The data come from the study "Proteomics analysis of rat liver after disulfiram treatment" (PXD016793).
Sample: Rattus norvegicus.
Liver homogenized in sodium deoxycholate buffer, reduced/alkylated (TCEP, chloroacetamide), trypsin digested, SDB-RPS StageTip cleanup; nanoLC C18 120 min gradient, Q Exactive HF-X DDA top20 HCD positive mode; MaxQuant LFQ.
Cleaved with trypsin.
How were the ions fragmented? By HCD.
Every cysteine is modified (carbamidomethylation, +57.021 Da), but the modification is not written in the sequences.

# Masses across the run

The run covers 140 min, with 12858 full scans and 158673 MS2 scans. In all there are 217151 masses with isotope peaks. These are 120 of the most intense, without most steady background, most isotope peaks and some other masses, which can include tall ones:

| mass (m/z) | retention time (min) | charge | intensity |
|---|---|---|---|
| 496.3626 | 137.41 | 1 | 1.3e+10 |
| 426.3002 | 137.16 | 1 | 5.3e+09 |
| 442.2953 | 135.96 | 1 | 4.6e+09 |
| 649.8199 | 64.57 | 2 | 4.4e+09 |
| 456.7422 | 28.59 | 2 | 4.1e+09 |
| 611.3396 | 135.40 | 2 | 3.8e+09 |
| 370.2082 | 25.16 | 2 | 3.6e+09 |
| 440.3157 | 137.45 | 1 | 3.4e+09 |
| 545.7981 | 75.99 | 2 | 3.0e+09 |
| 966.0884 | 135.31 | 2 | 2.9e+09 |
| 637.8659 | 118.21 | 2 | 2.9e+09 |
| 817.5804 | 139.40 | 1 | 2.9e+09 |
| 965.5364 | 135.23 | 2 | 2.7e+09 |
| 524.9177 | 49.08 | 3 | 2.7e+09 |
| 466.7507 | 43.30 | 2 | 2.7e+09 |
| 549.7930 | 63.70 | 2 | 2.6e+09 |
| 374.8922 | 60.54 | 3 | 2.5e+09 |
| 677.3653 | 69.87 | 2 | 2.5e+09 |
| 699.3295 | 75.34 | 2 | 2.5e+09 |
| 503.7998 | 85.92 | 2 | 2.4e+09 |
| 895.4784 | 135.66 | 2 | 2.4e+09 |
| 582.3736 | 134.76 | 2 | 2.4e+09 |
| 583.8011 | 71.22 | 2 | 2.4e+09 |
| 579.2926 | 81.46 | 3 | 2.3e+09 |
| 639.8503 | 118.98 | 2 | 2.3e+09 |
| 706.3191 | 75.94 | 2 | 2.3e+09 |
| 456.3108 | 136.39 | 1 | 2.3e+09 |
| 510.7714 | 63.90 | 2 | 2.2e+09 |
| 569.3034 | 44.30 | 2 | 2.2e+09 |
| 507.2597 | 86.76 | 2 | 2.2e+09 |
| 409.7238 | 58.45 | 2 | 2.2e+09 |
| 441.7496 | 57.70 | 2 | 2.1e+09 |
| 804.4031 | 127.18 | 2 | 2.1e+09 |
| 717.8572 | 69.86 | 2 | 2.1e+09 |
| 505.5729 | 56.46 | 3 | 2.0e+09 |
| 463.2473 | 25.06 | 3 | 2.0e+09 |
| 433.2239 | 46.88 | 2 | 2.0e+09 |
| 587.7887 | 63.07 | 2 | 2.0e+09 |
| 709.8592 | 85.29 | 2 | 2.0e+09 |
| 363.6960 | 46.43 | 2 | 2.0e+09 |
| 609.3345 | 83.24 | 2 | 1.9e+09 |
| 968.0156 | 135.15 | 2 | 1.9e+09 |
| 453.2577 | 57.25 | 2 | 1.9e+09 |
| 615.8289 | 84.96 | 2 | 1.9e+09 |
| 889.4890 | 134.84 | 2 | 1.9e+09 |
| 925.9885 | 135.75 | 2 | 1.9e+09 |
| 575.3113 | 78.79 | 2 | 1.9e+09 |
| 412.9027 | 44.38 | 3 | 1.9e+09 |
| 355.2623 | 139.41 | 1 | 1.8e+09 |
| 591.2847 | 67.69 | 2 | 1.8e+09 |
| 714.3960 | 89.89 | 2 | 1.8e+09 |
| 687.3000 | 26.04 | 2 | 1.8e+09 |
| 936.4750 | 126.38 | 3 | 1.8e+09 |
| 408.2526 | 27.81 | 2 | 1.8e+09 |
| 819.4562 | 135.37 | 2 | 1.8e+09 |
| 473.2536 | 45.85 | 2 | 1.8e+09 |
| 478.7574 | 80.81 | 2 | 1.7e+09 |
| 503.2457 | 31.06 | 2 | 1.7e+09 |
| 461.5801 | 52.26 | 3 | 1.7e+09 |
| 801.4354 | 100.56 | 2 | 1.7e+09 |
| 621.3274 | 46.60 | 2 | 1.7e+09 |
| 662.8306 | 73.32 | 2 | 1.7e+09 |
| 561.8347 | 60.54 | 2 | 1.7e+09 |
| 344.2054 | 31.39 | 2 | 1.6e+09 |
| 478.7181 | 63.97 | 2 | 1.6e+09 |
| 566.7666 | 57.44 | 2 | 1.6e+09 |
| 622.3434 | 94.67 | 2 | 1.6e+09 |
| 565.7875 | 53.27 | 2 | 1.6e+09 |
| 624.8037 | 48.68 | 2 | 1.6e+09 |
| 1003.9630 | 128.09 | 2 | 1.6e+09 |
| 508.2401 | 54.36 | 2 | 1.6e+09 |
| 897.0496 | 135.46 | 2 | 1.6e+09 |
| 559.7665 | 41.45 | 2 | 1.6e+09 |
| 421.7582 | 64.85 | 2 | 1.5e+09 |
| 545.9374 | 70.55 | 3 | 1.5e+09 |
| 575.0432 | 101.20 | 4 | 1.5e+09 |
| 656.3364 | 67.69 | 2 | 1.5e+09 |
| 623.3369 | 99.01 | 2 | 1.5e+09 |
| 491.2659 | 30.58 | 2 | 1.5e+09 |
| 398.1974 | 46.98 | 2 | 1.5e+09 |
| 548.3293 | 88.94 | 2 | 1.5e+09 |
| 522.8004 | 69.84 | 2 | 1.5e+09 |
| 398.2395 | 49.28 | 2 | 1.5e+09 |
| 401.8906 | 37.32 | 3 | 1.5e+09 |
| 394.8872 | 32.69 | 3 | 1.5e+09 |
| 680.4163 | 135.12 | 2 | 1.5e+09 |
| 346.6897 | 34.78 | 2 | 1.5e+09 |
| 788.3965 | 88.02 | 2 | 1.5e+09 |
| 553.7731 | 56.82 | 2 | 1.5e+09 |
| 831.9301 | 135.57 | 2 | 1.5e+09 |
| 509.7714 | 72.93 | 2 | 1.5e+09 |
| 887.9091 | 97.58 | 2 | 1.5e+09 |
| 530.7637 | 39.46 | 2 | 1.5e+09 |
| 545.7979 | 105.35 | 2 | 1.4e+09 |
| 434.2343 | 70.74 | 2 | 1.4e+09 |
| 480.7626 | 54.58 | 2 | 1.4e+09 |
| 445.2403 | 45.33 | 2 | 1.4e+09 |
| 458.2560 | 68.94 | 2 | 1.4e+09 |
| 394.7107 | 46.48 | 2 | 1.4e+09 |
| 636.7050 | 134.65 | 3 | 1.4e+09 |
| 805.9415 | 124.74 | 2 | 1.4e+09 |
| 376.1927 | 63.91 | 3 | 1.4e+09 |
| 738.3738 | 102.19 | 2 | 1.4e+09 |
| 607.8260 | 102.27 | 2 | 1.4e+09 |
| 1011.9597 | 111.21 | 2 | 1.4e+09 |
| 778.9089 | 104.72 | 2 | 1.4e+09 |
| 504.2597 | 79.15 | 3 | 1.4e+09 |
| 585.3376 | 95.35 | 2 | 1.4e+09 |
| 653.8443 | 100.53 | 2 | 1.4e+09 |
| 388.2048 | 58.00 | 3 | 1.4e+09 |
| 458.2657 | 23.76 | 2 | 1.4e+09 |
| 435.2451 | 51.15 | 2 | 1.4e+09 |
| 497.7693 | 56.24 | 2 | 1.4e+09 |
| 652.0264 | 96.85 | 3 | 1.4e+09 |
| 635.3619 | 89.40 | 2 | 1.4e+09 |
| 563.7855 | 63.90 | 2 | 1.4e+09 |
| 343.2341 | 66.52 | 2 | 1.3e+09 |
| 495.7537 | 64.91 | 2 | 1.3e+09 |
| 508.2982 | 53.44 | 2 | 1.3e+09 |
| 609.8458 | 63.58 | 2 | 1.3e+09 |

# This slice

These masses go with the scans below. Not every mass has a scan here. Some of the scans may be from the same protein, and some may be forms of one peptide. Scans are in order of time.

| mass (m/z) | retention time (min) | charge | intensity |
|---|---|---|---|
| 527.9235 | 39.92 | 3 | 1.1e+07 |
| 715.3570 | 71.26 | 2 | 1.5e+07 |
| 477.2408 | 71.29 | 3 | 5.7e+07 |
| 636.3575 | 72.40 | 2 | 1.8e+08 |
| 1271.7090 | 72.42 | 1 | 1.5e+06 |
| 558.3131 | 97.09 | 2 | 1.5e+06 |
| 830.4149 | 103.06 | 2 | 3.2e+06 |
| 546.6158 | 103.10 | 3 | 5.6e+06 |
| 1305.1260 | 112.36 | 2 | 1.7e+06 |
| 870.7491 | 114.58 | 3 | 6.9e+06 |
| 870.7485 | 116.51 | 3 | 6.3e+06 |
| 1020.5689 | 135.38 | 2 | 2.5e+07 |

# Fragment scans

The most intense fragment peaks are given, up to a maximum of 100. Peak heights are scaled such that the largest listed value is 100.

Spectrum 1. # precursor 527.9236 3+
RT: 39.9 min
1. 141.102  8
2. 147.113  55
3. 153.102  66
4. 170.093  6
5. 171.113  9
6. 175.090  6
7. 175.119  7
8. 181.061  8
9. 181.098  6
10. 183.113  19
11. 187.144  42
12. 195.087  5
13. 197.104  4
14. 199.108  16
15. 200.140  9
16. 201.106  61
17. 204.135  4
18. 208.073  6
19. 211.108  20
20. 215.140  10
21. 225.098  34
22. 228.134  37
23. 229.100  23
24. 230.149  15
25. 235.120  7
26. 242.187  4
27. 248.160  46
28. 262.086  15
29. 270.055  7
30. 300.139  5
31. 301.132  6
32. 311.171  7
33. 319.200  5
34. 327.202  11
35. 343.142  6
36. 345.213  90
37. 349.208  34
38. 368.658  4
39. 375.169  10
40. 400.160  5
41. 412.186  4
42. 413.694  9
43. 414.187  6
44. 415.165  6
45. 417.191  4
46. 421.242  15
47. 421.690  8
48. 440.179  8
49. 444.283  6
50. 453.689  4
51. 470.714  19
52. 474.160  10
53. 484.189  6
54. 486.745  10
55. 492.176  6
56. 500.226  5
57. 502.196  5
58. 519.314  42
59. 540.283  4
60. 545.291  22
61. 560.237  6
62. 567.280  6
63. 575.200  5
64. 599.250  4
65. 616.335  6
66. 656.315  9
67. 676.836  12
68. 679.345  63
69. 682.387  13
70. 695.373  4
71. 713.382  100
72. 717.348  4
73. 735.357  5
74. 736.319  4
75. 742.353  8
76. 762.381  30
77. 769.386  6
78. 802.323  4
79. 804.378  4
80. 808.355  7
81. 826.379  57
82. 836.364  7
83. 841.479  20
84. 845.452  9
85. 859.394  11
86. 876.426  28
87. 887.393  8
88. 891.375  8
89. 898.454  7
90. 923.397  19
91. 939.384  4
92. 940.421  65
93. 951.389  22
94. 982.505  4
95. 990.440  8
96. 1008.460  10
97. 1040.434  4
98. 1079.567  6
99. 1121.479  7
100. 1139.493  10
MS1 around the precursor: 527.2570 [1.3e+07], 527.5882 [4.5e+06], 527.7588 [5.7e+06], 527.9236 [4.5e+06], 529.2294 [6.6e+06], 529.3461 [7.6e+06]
Peak annotations: y1 +K at 147.11 | y2 +T at 248.16 | y3 +T at 349.21 | y5 +GL at 519.31 | y6 +C at 679.35 | y7 +M[Oxidation] at 826.38 | y7²⁺ at 413.69 | y8 +N at 940.42 | y8²⁺ at 470.71 | b2 +MP at 229.10 | y2-H2O at 230.15 | y4-H2O at 444.28 | y7-CH4SO at 762.38 | y8-CH4SO at 876.43 | y8-NH3 at 923.40 | y13-NH3²⁺ at 717.35 | a2 at 201.11 | internal-INM[Oxidation] at 375.17
Potential peptides:
* MPSGRINM[Oxidation]CGLTTK, probable
Protein: Aspartate aminotransferase, cytoplasmic (Got1, P13221)
Another precursor seems to contribute: PMADSPHYHTVPTK (3+), giving b3 at 300.14 | y3 at 345.21 | b4 at 415.17 | b5 at 502.20 | b6 at 599.25 | y6 at 682.39 | y7 at 845.45 | y8 at 982.51 | y9 at 1079.57

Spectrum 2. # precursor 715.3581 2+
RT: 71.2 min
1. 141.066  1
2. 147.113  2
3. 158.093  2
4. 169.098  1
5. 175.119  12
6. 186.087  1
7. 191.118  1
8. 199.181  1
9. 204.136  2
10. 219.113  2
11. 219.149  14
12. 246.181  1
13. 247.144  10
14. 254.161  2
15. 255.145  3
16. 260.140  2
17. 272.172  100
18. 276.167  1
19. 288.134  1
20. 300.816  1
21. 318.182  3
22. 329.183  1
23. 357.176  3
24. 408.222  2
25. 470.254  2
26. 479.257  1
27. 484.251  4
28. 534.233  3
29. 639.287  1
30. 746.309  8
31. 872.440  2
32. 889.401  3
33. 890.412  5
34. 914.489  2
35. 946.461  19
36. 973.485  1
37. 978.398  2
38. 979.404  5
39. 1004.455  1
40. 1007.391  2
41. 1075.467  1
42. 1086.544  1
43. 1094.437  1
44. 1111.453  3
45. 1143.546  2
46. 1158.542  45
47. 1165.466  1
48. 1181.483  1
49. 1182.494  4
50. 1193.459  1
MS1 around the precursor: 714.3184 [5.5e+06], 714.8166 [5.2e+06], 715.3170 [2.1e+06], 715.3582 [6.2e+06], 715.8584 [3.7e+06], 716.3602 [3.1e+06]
Peak annotations: y1 +R at 175.12 | y2 +P at 272.17 | y4 +PD at 484.25 | b8 at 946.46 | b10 +PD at 1158.54 | y1-NH3 at 158.09 | y2-H2O at 254.16 | y2-NH3 at 255.15 | a2 at 199.18 | internal-DFRD at 534.23
Potential peptides:
* LIADFRDDPDPR, probable
Protein: Aspartate aminotransferase, cytoplasmic (Got1, P13221)

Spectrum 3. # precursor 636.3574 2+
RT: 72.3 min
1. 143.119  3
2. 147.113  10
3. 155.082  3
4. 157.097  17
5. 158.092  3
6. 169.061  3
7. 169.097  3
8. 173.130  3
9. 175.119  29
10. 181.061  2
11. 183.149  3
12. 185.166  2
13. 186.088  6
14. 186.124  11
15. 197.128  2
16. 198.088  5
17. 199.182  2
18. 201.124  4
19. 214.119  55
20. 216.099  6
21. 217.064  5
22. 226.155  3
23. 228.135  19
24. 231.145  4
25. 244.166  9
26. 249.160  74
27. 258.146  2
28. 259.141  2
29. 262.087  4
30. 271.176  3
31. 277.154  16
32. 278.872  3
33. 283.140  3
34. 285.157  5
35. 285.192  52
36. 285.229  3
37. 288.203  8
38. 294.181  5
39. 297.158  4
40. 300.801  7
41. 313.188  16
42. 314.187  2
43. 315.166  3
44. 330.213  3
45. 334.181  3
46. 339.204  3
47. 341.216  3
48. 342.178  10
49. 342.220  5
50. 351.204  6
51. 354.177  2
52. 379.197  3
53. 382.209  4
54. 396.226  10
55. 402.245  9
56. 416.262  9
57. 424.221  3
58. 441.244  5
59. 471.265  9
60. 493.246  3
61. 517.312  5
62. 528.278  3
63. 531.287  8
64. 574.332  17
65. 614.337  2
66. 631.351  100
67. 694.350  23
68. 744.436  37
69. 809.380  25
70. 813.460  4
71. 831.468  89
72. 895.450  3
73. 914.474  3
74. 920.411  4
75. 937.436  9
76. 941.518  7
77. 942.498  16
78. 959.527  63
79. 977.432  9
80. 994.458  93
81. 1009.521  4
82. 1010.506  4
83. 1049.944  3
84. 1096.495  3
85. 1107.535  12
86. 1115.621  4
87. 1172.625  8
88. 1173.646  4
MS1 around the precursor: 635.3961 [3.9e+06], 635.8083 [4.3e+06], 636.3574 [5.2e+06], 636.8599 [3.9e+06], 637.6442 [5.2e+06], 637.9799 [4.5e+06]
Peak annotations: y1 +R at 175.12 | y2 +L at 288.20 | y4 +GA at 416.26 | y5 +T at 517.31 | y6 +G at 574.33 | y7 +G at 631.35 | y8 +L at 744.44 | y9 +S at 831.47 | y10 +Q at 959.53 | y12 +GV at 1115.62 | b2 +VG at 157.10 | b3 +G at 214.12 | b4 +V at 313.19 | b5 +Q at 441.24 | b6 +S at 528.28 | y1-NH3 at 158.09 | y2-NH3 at 271.18 | y9-H2O at 813.46 | y10-H2O at 941.52 | y10-NH3 at 942.50 | y10-H2O²⁺ at 471.27 | b5-NH3 at 424.22 | a3 at 186.12 | a4 at 285.19 | internal-SL-CO at 173.13 | internal-QS-H2O at 198.09 | internal-SL at 201.12 | internal-QS at 216.10 | internal-VQ at 228.14 | internal-SLG at 258.15 | internal-GVQ at 285.16 | internal-VQS-H2O at 297.16 | internal-VQS at 315.17 | internal-GGVQ at 342.18
Potential peptides:
* VGGVQSLGGTGALR, secure
Protein: Aspartate aminotransferase, cytoplasmic (Got1, P13221)

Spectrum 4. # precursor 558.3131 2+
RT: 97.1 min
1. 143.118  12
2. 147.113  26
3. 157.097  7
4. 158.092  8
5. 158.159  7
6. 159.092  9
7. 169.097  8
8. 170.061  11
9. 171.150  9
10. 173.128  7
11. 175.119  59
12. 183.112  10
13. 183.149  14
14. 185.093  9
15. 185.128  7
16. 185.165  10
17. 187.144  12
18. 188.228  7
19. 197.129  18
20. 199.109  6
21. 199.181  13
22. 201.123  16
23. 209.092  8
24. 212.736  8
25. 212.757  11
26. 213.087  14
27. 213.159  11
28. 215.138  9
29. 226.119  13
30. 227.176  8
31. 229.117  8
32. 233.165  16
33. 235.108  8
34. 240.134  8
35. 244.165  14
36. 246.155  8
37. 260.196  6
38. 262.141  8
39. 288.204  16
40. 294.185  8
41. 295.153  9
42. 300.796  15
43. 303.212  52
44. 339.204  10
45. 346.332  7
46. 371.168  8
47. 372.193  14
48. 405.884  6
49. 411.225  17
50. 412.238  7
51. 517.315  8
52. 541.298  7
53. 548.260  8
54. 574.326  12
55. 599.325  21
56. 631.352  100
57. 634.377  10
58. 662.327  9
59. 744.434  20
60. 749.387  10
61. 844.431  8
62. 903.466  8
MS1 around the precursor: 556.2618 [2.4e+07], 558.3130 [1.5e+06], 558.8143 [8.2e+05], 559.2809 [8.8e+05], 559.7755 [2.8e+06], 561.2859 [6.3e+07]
Relative to scan 3, the neutral mass is about 156.09 Da lighter. The peaks in common include scan 3's y1, y2, y5, y6, y7 and y8. Moved by the same mass: scan 3's b4 to 157.10 (b2 here), b6 to 372.19 (b4 here).
Peak annotations: y1 +R at 175.12 | y2 +L at 288.20 | y5 +TGA at 517.32 | y6 +G at 574.33 | y7 +G at 631.35 | y8 +L at 744.43 | b2 +GV at 157.10 | b4 +QS at 372.19 | b7 +LGG at 599.33 | y1-NH3 at 158.09
Potential peptides:
* GVQSLGGTGALR, secure
Protein: Aspartate aminotransferase, cytoplasmic (Got1, P13221)

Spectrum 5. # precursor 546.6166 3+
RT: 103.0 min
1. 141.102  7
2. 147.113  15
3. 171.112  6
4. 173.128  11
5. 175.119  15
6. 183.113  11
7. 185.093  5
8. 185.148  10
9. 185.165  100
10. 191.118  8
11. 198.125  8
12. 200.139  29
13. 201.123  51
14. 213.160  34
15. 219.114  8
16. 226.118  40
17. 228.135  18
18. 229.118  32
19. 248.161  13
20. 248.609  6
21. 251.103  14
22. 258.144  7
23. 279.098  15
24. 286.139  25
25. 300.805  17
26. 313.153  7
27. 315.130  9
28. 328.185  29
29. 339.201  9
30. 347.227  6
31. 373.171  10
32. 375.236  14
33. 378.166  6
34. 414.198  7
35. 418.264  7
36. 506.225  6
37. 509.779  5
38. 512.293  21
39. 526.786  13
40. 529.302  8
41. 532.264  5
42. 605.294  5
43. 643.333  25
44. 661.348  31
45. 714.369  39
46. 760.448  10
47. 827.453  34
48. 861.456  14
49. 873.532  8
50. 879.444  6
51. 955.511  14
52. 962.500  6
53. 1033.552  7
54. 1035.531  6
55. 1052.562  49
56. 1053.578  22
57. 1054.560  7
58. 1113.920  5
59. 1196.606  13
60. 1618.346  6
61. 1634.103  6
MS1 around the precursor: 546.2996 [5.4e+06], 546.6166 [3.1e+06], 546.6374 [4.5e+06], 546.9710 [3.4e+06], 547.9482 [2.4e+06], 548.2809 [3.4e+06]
Peak annotations: y1 +K at 147.11 | y2 +T at 248.16 | y3 +V at 347.23 | y4 +A at 418.26 | y6 +NE at 661.35 | y8 +SI at 861.46 | y9 +T at 962.50 | y10 +A at 1033.55 | b2 +NL at 228.14 | b4 +DY at 506.23 | b5 +V at 605.29 | y4-NH3²⁺ at 201.12 | y5-H2O at 529.30 | y6-H2O at 643.33 | a2 at 200.14 | internal-NEA at 315.13 | internal-DYV at 378.17 | internal-NEAV at 414.20
Potential peptides:
* NLDYVATSINEAVTK, secure
Protein: Aspartate aminotransferase, cytoplasmic (Got1, P13221)

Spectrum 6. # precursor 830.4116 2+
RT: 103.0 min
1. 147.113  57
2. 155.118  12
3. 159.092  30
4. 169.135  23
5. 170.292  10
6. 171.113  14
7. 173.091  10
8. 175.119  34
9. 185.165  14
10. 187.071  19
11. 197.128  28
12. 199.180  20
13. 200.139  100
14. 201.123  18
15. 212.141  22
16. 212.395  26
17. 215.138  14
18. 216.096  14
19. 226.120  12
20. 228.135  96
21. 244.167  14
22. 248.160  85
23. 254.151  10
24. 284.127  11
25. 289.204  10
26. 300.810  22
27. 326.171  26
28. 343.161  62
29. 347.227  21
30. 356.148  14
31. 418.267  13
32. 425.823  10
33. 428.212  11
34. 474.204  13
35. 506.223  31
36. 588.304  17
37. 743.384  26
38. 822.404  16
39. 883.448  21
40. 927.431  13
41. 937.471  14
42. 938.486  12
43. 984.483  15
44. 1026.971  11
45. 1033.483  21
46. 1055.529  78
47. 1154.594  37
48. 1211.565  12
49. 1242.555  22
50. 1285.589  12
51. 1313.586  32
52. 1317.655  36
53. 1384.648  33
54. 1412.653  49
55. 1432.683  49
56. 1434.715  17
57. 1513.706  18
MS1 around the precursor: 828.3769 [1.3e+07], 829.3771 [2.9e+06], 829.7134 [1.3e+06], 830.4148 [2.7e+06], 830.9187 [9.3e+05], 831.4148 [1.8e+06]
Relative to scan 5, the neutral mass is about 21.98 Da heavier. The peaks in common include scan 5's b2, b4, y1, y2, y3 and y4. Shifted by that mass: scan 5's y8 to 883.45, y9 to 984.48, y10 to 1055.53.
Peak annotations: y1 +K at 147.11 | y2 +T at 248.16 | y3 +V at 347.23 | y4 +A at 418.27 | y8 at 883.45 | y9 +T at 984.48 | y10 +A at 1055.53 | y11 +V at 1154.59 | y12 +Y at 1317.66 | y13 +D at 1432.68 | b2 +NL at 228.14 | b3 +D at 343.16 | b4 +Y at 506.22 | b11 at 1242.56 | b12 +A at 1313.59 | b13 +V at 1412.65 | b14 +T at 1513.71 | a2 at 200.14 | a12 at 1285.59 | internal-VA at 171.11 | internal-AT at 173.09 | internal-SI at 201.12
Potential peptides:
* NLDYVATSINEAVTK and a sodium ion in place of a proton (+21.982 Da), position not fixed by the fragments, probable
Protein: Aspartate aminotransferase, cytoplasmic (Got1, P13221)

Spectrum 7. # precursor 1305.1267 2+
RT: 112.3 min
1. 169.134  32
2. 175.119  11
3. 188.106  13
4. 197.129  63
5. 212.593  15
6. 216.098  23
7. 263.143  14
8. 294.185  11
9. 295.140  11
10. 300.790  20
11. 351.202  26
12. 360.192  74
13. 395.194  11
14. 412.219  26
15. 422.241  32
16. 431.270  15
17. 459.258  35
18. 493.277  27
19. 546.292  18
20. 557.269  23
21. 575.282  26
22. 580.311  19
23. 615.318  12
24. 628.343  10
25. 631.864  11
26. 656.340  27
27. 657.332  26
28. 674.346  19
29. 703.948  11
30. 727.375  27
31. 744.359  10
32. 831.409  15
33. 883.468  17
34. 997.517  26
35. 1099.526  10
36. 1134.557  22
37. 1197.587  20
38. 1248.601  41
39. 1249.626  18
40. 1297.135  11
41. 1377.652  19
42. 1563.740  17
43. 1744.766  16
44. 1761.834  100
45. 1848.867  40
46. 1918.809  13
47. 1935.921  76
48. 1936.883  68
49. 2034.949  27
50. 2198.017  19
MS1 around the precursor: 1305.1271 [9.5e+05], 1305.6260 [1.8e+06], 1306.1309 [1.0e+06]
Peak annotations: y2 +FK at 294.19 | y3 +G at 351.20 | y4 +A at 422.24 | y5 +A at 493.28 | y6 +S at 580.31 | y7 +F at 727.38 | y9 +GV at 883.47 | y10 +N at 997.52 | y11 +H at 1134.56 | y12 +N at 1248.60 | y13 +E at 1377.65 | y14 +W at 1563.74 | y16 +PT at 1761.83 | y17 +S at 1848.87 | y18 +S at 1935.92 | y19 +V at 2034.95 | y20 +Y at 2198.02 | y20²⁺ at 1099.53 | y22²⁺ +PV at 1197.59 | b2 +NT at 216.10 | b4 +PV at 412.22 | b5 +Y at 575.28 | b6 +V at 674.35 | b3-H2O at 295.14 | b4-NH3 at 395.19 | b5-H2O at 557.27 | b6-H2O at 656.34 | b6-NH3 at 657.33 | b7-NH3 at 744.36 | a2 at 188.11 | internal-PV-CO at 169.13 | internal-PV at 197.13 | internal-PVY at 360.19 | internal-PVYV at 459.26 | internal-PVYVS at 546.29
Potential peptides:
* NTPVYVSSPTWENHNGVFSAAGFK, secure
Protein: Aspartate aminotransferase, cytoplasmic (Got1, P13221)

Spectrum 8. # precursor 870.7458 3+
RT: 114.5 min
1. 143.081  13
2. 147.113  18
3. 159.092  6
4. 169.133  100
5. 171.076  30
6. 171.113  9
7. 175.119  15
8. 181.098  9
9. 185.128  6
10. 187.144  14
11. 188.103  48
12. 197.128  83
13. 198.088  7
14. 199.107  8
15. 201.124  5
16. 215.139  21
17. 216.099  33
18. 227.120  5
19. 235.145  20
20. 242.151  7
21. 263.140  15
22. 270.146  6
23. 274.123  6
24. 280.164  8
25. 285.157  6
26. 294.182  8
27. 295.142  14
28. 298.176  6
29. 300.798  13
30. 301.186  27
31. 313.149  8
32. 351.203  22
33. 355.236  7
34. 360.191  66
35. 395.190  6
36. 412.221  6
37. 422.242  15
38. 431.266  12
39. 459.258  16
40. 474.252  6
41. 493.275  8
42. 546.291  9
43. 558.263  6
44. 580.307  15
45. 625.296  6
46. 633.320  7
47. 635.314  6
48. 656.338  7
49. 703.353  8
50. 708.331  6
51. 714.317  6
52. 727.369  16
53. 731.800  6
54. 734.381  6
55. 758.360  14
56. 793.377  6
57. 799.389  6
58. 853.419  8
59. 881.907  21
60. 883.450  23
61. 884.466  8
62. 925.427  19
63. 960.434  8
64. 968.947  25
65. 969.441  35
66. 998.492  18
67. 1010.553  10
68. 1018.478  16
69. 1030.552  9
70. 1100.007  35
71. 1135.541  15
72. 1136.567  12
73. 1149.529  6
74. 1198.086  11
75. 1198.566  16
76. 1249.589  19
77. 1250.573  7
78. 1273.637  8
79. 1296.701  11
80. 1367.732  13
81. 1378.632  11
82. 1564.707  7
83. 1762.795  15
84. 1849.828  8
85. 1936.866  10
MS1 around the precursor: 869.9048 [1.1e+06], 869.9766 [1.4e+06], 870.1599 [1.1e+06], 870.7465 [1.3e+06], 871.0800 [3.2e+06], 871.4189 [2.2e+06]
Relative to scan 7, this peptide measures about 0.98 Da heavier. Shared peaks include scan 7's b4, y2, y3, y4, y5, y6, y7 and y9. Moved by the same mass: that scan's y10 to 998.49, y11 to 1135.54, y12 to 1249.59, y13 to 1378.63, y14 to 1564.71.
Peak annotations: y1 +K at 147.11 | y2 +F at 294.18 | y3 +G at 351.20 | y4 +A at 422.24 | y5 +A at 493.28 | y6 +S at 580.31 | y7 +F at 727.37 | y9 +GV at 883.45 | y10 +N[Deamidated] at 998.49 | y11 +H at 1135.54 | y12 +N at 1249.59 | y12²⁺ at 625.30 | y13 +E at 1378.63 | y14 +W at 1564.71 | y16 +PT at 1762.80 | y16²⁺ at 881.91 | y17 +S at 1849.83 | y17²⁺ at 925.43 | y18 +S at 1936.87 | y18²⁺ at 968.95 | y19²⁺ +V at 1018.48 | y20²⁺ +Y at 1100.01 | y21²⁺ +V at 1149.53 | y22²⁺ +P at 1198.09 | b2 +NT at 216.10 | b3 +P at 313.15 | b4 +V at 412.22 | y18-NH3²⁺ at 960.43 | b2-H2O at 198.09 | b3-H2O at 295.14 | b4-NH3 at 395.19 | b5-NH3 at 558.26 | b6-H2O at 656.34 | a2 at 188.10 | a3 at 285.16 | internal-AA at 143.08 | internal-PV-CO at 169.13 | internal-TP-CO at 171.11 | internal-TP-H2O at 181.10 | internal-PV at 197.13 | internal-TP at 199.11 | internal-VY-CO at 235.15 | internal-VY at 263.14 | internal-TPV-H2O at 280.16 | internal-TPV at 298.18 | internal-PVY at 360.19 | internal-PVYV at 459.26 | internal-PVYVS at 546.29 | internal-PVYVSS at 633.32 | immonium W at 159.09 | y18²⁺ M+1 at 969.44
Potential peptides:
* NTPVYVSSPTWENHN[Deamidated]GVFSAAGFK, secure
Protein: Aspartate aminotransferase, cytoplasmic (Got1, P13221)

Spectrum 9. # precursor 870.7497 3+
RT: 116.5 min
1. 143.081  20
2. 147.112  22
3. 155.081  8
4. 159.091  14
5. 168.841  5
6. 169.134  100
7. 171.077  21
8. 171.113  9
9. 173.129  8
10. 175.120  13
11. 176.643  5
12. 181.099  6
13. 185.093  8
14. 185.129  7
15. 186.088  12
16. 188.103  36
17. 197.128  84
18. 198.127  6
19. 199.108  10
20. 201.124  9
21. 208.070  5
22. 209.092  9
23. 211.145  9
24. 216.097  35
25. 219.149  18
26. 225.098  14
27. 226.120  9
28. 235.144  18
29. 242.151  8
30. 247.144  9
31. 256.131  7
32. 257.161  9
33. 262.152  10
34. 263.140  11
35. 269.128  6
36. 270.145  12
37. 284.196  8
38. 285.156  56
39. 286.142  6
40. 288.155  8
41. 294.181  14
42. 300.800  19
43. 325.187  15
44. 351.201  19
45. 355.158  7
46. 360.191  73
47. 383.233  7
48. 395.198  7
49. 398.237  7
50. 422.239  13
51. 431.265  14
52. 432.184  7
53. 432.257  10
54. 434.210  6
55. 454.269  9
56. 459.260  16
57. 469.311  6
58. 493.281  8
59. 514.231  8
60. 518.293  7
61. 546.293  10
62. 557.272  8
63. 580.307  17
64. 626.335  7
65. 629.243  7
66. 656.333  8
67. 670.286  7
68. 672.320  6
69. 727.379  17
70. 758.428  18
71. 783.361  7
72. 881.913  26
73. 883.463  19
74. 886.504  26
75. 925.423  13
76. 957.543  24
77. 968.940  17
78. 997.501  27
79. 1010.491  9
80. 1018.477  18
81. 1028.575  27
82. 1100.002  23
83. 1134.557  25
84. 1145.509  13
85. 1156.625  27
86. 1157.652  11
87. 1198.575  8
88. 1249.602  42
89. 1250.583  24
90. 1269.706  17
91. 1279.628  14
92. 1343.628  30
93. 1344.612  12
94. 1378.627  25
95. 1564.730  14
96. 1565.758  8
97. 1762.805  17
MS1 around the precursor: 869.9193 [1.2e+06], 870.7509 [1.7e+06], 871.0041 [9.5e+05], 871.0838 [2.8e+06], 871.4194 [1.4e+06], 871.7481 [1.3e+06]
Same precursor as scan 8, but 2 min later. A modification may sit on another residue here, which would move the fragments between the two sites. Shared peaks include that scan's y13, y14, y16, y16²⁺, y17²⁺, y18²⁺, y19²⁺ and y20²⁺.
Peak annotations: y1 +K at 147.11 | y2 +F at 294.18 | y3 +G at 351.20 | y4 +A at 422.24 | y5 +A at 493.28 | y5²⁺ at 247.14 | y6 +S at 580.31 | y7 +F at 727.38 | y9 +GV at 883.46 | y10 +N at 997.50 | y11 +H at 1134.56 | y12 +N[Deamidated] at 1249.60 | y13 +E at 1378.63 | y14 +W at 1564.73 | y16 +PT at 1762.81 | y16²⁺ at 881.91 | y17²⁺ +S at 925.42 | y18²⁺ +S at 968.94 | y19²⁺ +V at 1018.48 | y20²⁺ +Y at 1100.00 | b2 +NT at 216.10 | b4-NH3 at 395.20 | b5-H2O at 557.27 | b6-H2O at 656.33 | b12-H2O at 1343.63 | b12-NH3 at 1344.61 | a2 at 188.10 | a3 at 285.16 | internal-PVY at 360.19 | internal-PVYV at 459.26 | internal-PTWE at 514.23 | internal-PVYVS at 546.29 | immonium W at 159.09
Potential peptides:
* NTPVYVSSPTWEN[Deamidated]HNGVFSAAGFK, probable
Protein: Aspartate aminotransferase, cytoplasmic (Got1, P13221)

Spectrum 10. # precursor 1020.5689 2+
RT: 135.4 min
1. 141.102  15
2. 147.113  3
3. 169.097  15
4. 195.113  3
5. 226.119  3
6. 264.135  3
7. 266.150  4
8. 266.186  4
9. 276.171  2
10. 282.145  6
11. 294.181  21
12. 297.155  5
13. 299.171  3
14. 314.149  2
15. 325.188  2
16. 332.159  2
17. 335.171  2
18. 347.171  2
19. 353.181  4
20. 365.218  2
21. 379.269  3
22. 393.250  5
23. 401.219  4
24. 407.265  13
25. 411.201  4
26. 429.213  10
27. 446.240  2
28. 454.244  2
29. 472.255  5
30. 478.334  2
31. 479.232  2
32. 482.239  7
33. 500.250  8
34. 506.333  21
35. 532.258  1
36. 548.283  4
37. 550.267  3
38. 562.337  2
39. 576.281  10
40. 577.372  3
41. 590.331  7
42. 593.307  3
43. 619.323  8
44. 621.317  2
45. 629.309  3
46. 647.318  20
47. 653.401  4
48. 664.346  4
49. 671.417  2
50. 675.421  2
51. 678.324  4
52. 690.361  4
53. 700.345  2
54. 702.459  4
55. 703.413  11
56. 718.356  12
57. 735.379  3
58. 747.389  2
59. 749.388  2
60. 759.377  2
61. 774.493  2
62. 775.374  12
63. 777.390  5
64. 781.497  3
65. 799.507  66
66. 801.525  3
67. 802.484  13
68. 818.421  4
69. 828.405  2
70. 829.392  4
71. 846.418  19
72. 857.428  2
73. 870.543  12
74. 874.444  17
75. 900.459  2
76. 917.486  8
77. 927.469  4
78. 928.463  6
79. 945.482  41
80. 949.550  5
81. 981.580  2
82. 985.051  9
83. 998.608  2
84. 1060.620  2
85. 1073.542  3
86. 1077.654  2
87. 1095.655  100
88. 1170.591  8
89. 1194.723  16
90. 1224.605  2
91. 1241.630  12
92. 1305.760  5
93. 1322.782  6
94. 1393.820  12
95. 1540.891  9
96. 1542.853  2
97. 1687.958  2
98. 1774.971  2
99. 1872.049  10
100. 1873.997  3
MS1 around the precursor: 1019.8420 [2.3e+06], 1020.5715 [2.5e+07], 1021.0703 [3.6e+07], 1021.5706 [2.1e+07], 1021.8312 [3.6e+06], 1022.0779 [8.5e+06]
Peak annotations: y1 +K at 147.11 | y2 +F at 294.18 | y3 +V at 393.25 | y4 +L at 506.33 | y6 +PV at 702.46 | y7 +P at 799.51 | y8 +A at 870.54 | y9 +Q at 998.61 | y10 +P at 1095.66 | y11 +V at 1194.72 | y12 +Q at 1322.78 | y13 +A at 1393.82 | y14 +F at 1540.89 | y15 +F at 1687.96 | y17 +PS at 1872.05 | y18²⁺ +P at 985.05 | b2 +AP at 169.10 | b3 +P at 266.15 | b4 +S at 353.18 | b5 +F at 500.25 | b6 +F at 647.32 | b7 +A at 718.36 | b8 +Q at 846.42 | b9 +V at 945.48 | b11 +PQ at 1170.59 | b12 +A at 1241.63 | y2-H2O at 276.17 | y9-NH3 at 981.58 | y12-NH3 at 1305.76 | b4-H2O at 335.17 | b5-H2O at 482.24 | b6-H2O at 629.31 | b7-H2O at 700.35 | b8-H2O at 828.41 | b8-NH3 at 829.39 | b9-H2O at 927.47 | b9-NH3 at 928.46 | b12-NH3 at 1224.61 | a2 at 141.10 | a4 at 325.19 | a5 at 472.26 | a6 at 619.32 | a7 at 690.36 | a8 at 818.42 | a9 at 917.49 | internal-PP at 195.11 | internal-PQ at 226.12 | internal-PPS-H2O at 264.14 | internal-PPS at 282.15 | internal-PQA at 297.16 | internal-AQV at 299.17 | internal-PSF-H2O at 314.15 | internal-PSF at 332.16 | internal-FAQ at 347.17 | internal-APPV at 365.22 | internal-PPVL at 407.27 | internal-PPSF at 429.21 | internal-FAQV at 446.24 | internal-PSFF at 479.23 | internal-PSFFA at 550.27 | internal-PPSFF at 576.28 | internal-PQAPPV at 590.33 | internal-PPVLVF at 653.40 | internal-PSFFAQ at 678.32
Potential peptides:
* APPSFFAQVPQAPPVLVFK, secure
Protein: Aspartate aminotransferase, cytoplasmic (Got1, P13221)

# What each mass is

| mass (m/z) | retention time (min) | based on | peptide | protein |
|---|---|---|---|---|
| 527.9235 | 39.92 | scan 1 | MPSGRINM[Oxidation]CGLTTK | Got1 |
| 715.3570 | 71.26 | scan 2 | LIADFRDDPDPR | Got1 |
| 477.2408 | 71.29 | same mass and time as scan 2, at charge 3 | LIADFRDDPDPR | Got1 |
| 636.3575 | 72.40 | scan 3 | VGGVQSLGGTGALR | Got1 |
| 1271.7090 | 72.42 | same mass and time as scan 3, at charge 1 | VGGVQSLGGTGALR | Got1 |
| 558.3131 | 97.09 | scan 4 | GVQSLGGTGALR | Got1 |
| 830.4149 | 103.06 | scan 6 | NLDYVATSINEAVTK with a sodium ion in place of a proton (+21.982 Da) (unlocalised) | Got1 |
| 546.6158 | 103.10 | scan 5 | NLDYVATSINEAVTK | Got1 |
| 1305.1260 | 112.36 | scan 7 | NTPVYVSSPTWENHNGVFSAAGFK | Got1 |
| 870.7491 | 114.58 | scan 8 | NTPVYVSSPTWENHN[Deamidated]GVFSAAGFK | Got1 |
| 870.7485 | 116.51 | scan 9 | NTPVYVSSPTWEN[Deamidated]HNGVFSAAGFK | Got1 |
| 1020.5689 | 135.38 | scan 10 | APPSFFAQVPQAPPVLVFK | Got1 |

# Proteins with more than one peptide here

- Scans 1, 2, 3, 4, 5, 6, 7, 8, 9 and 10: 7 peptides of Aspartate aminotransferase, cytoplasmic (Got1, P13221). These scans cover residues 2-32, 101-114, 131-154 and 383-411 of its 413 residues.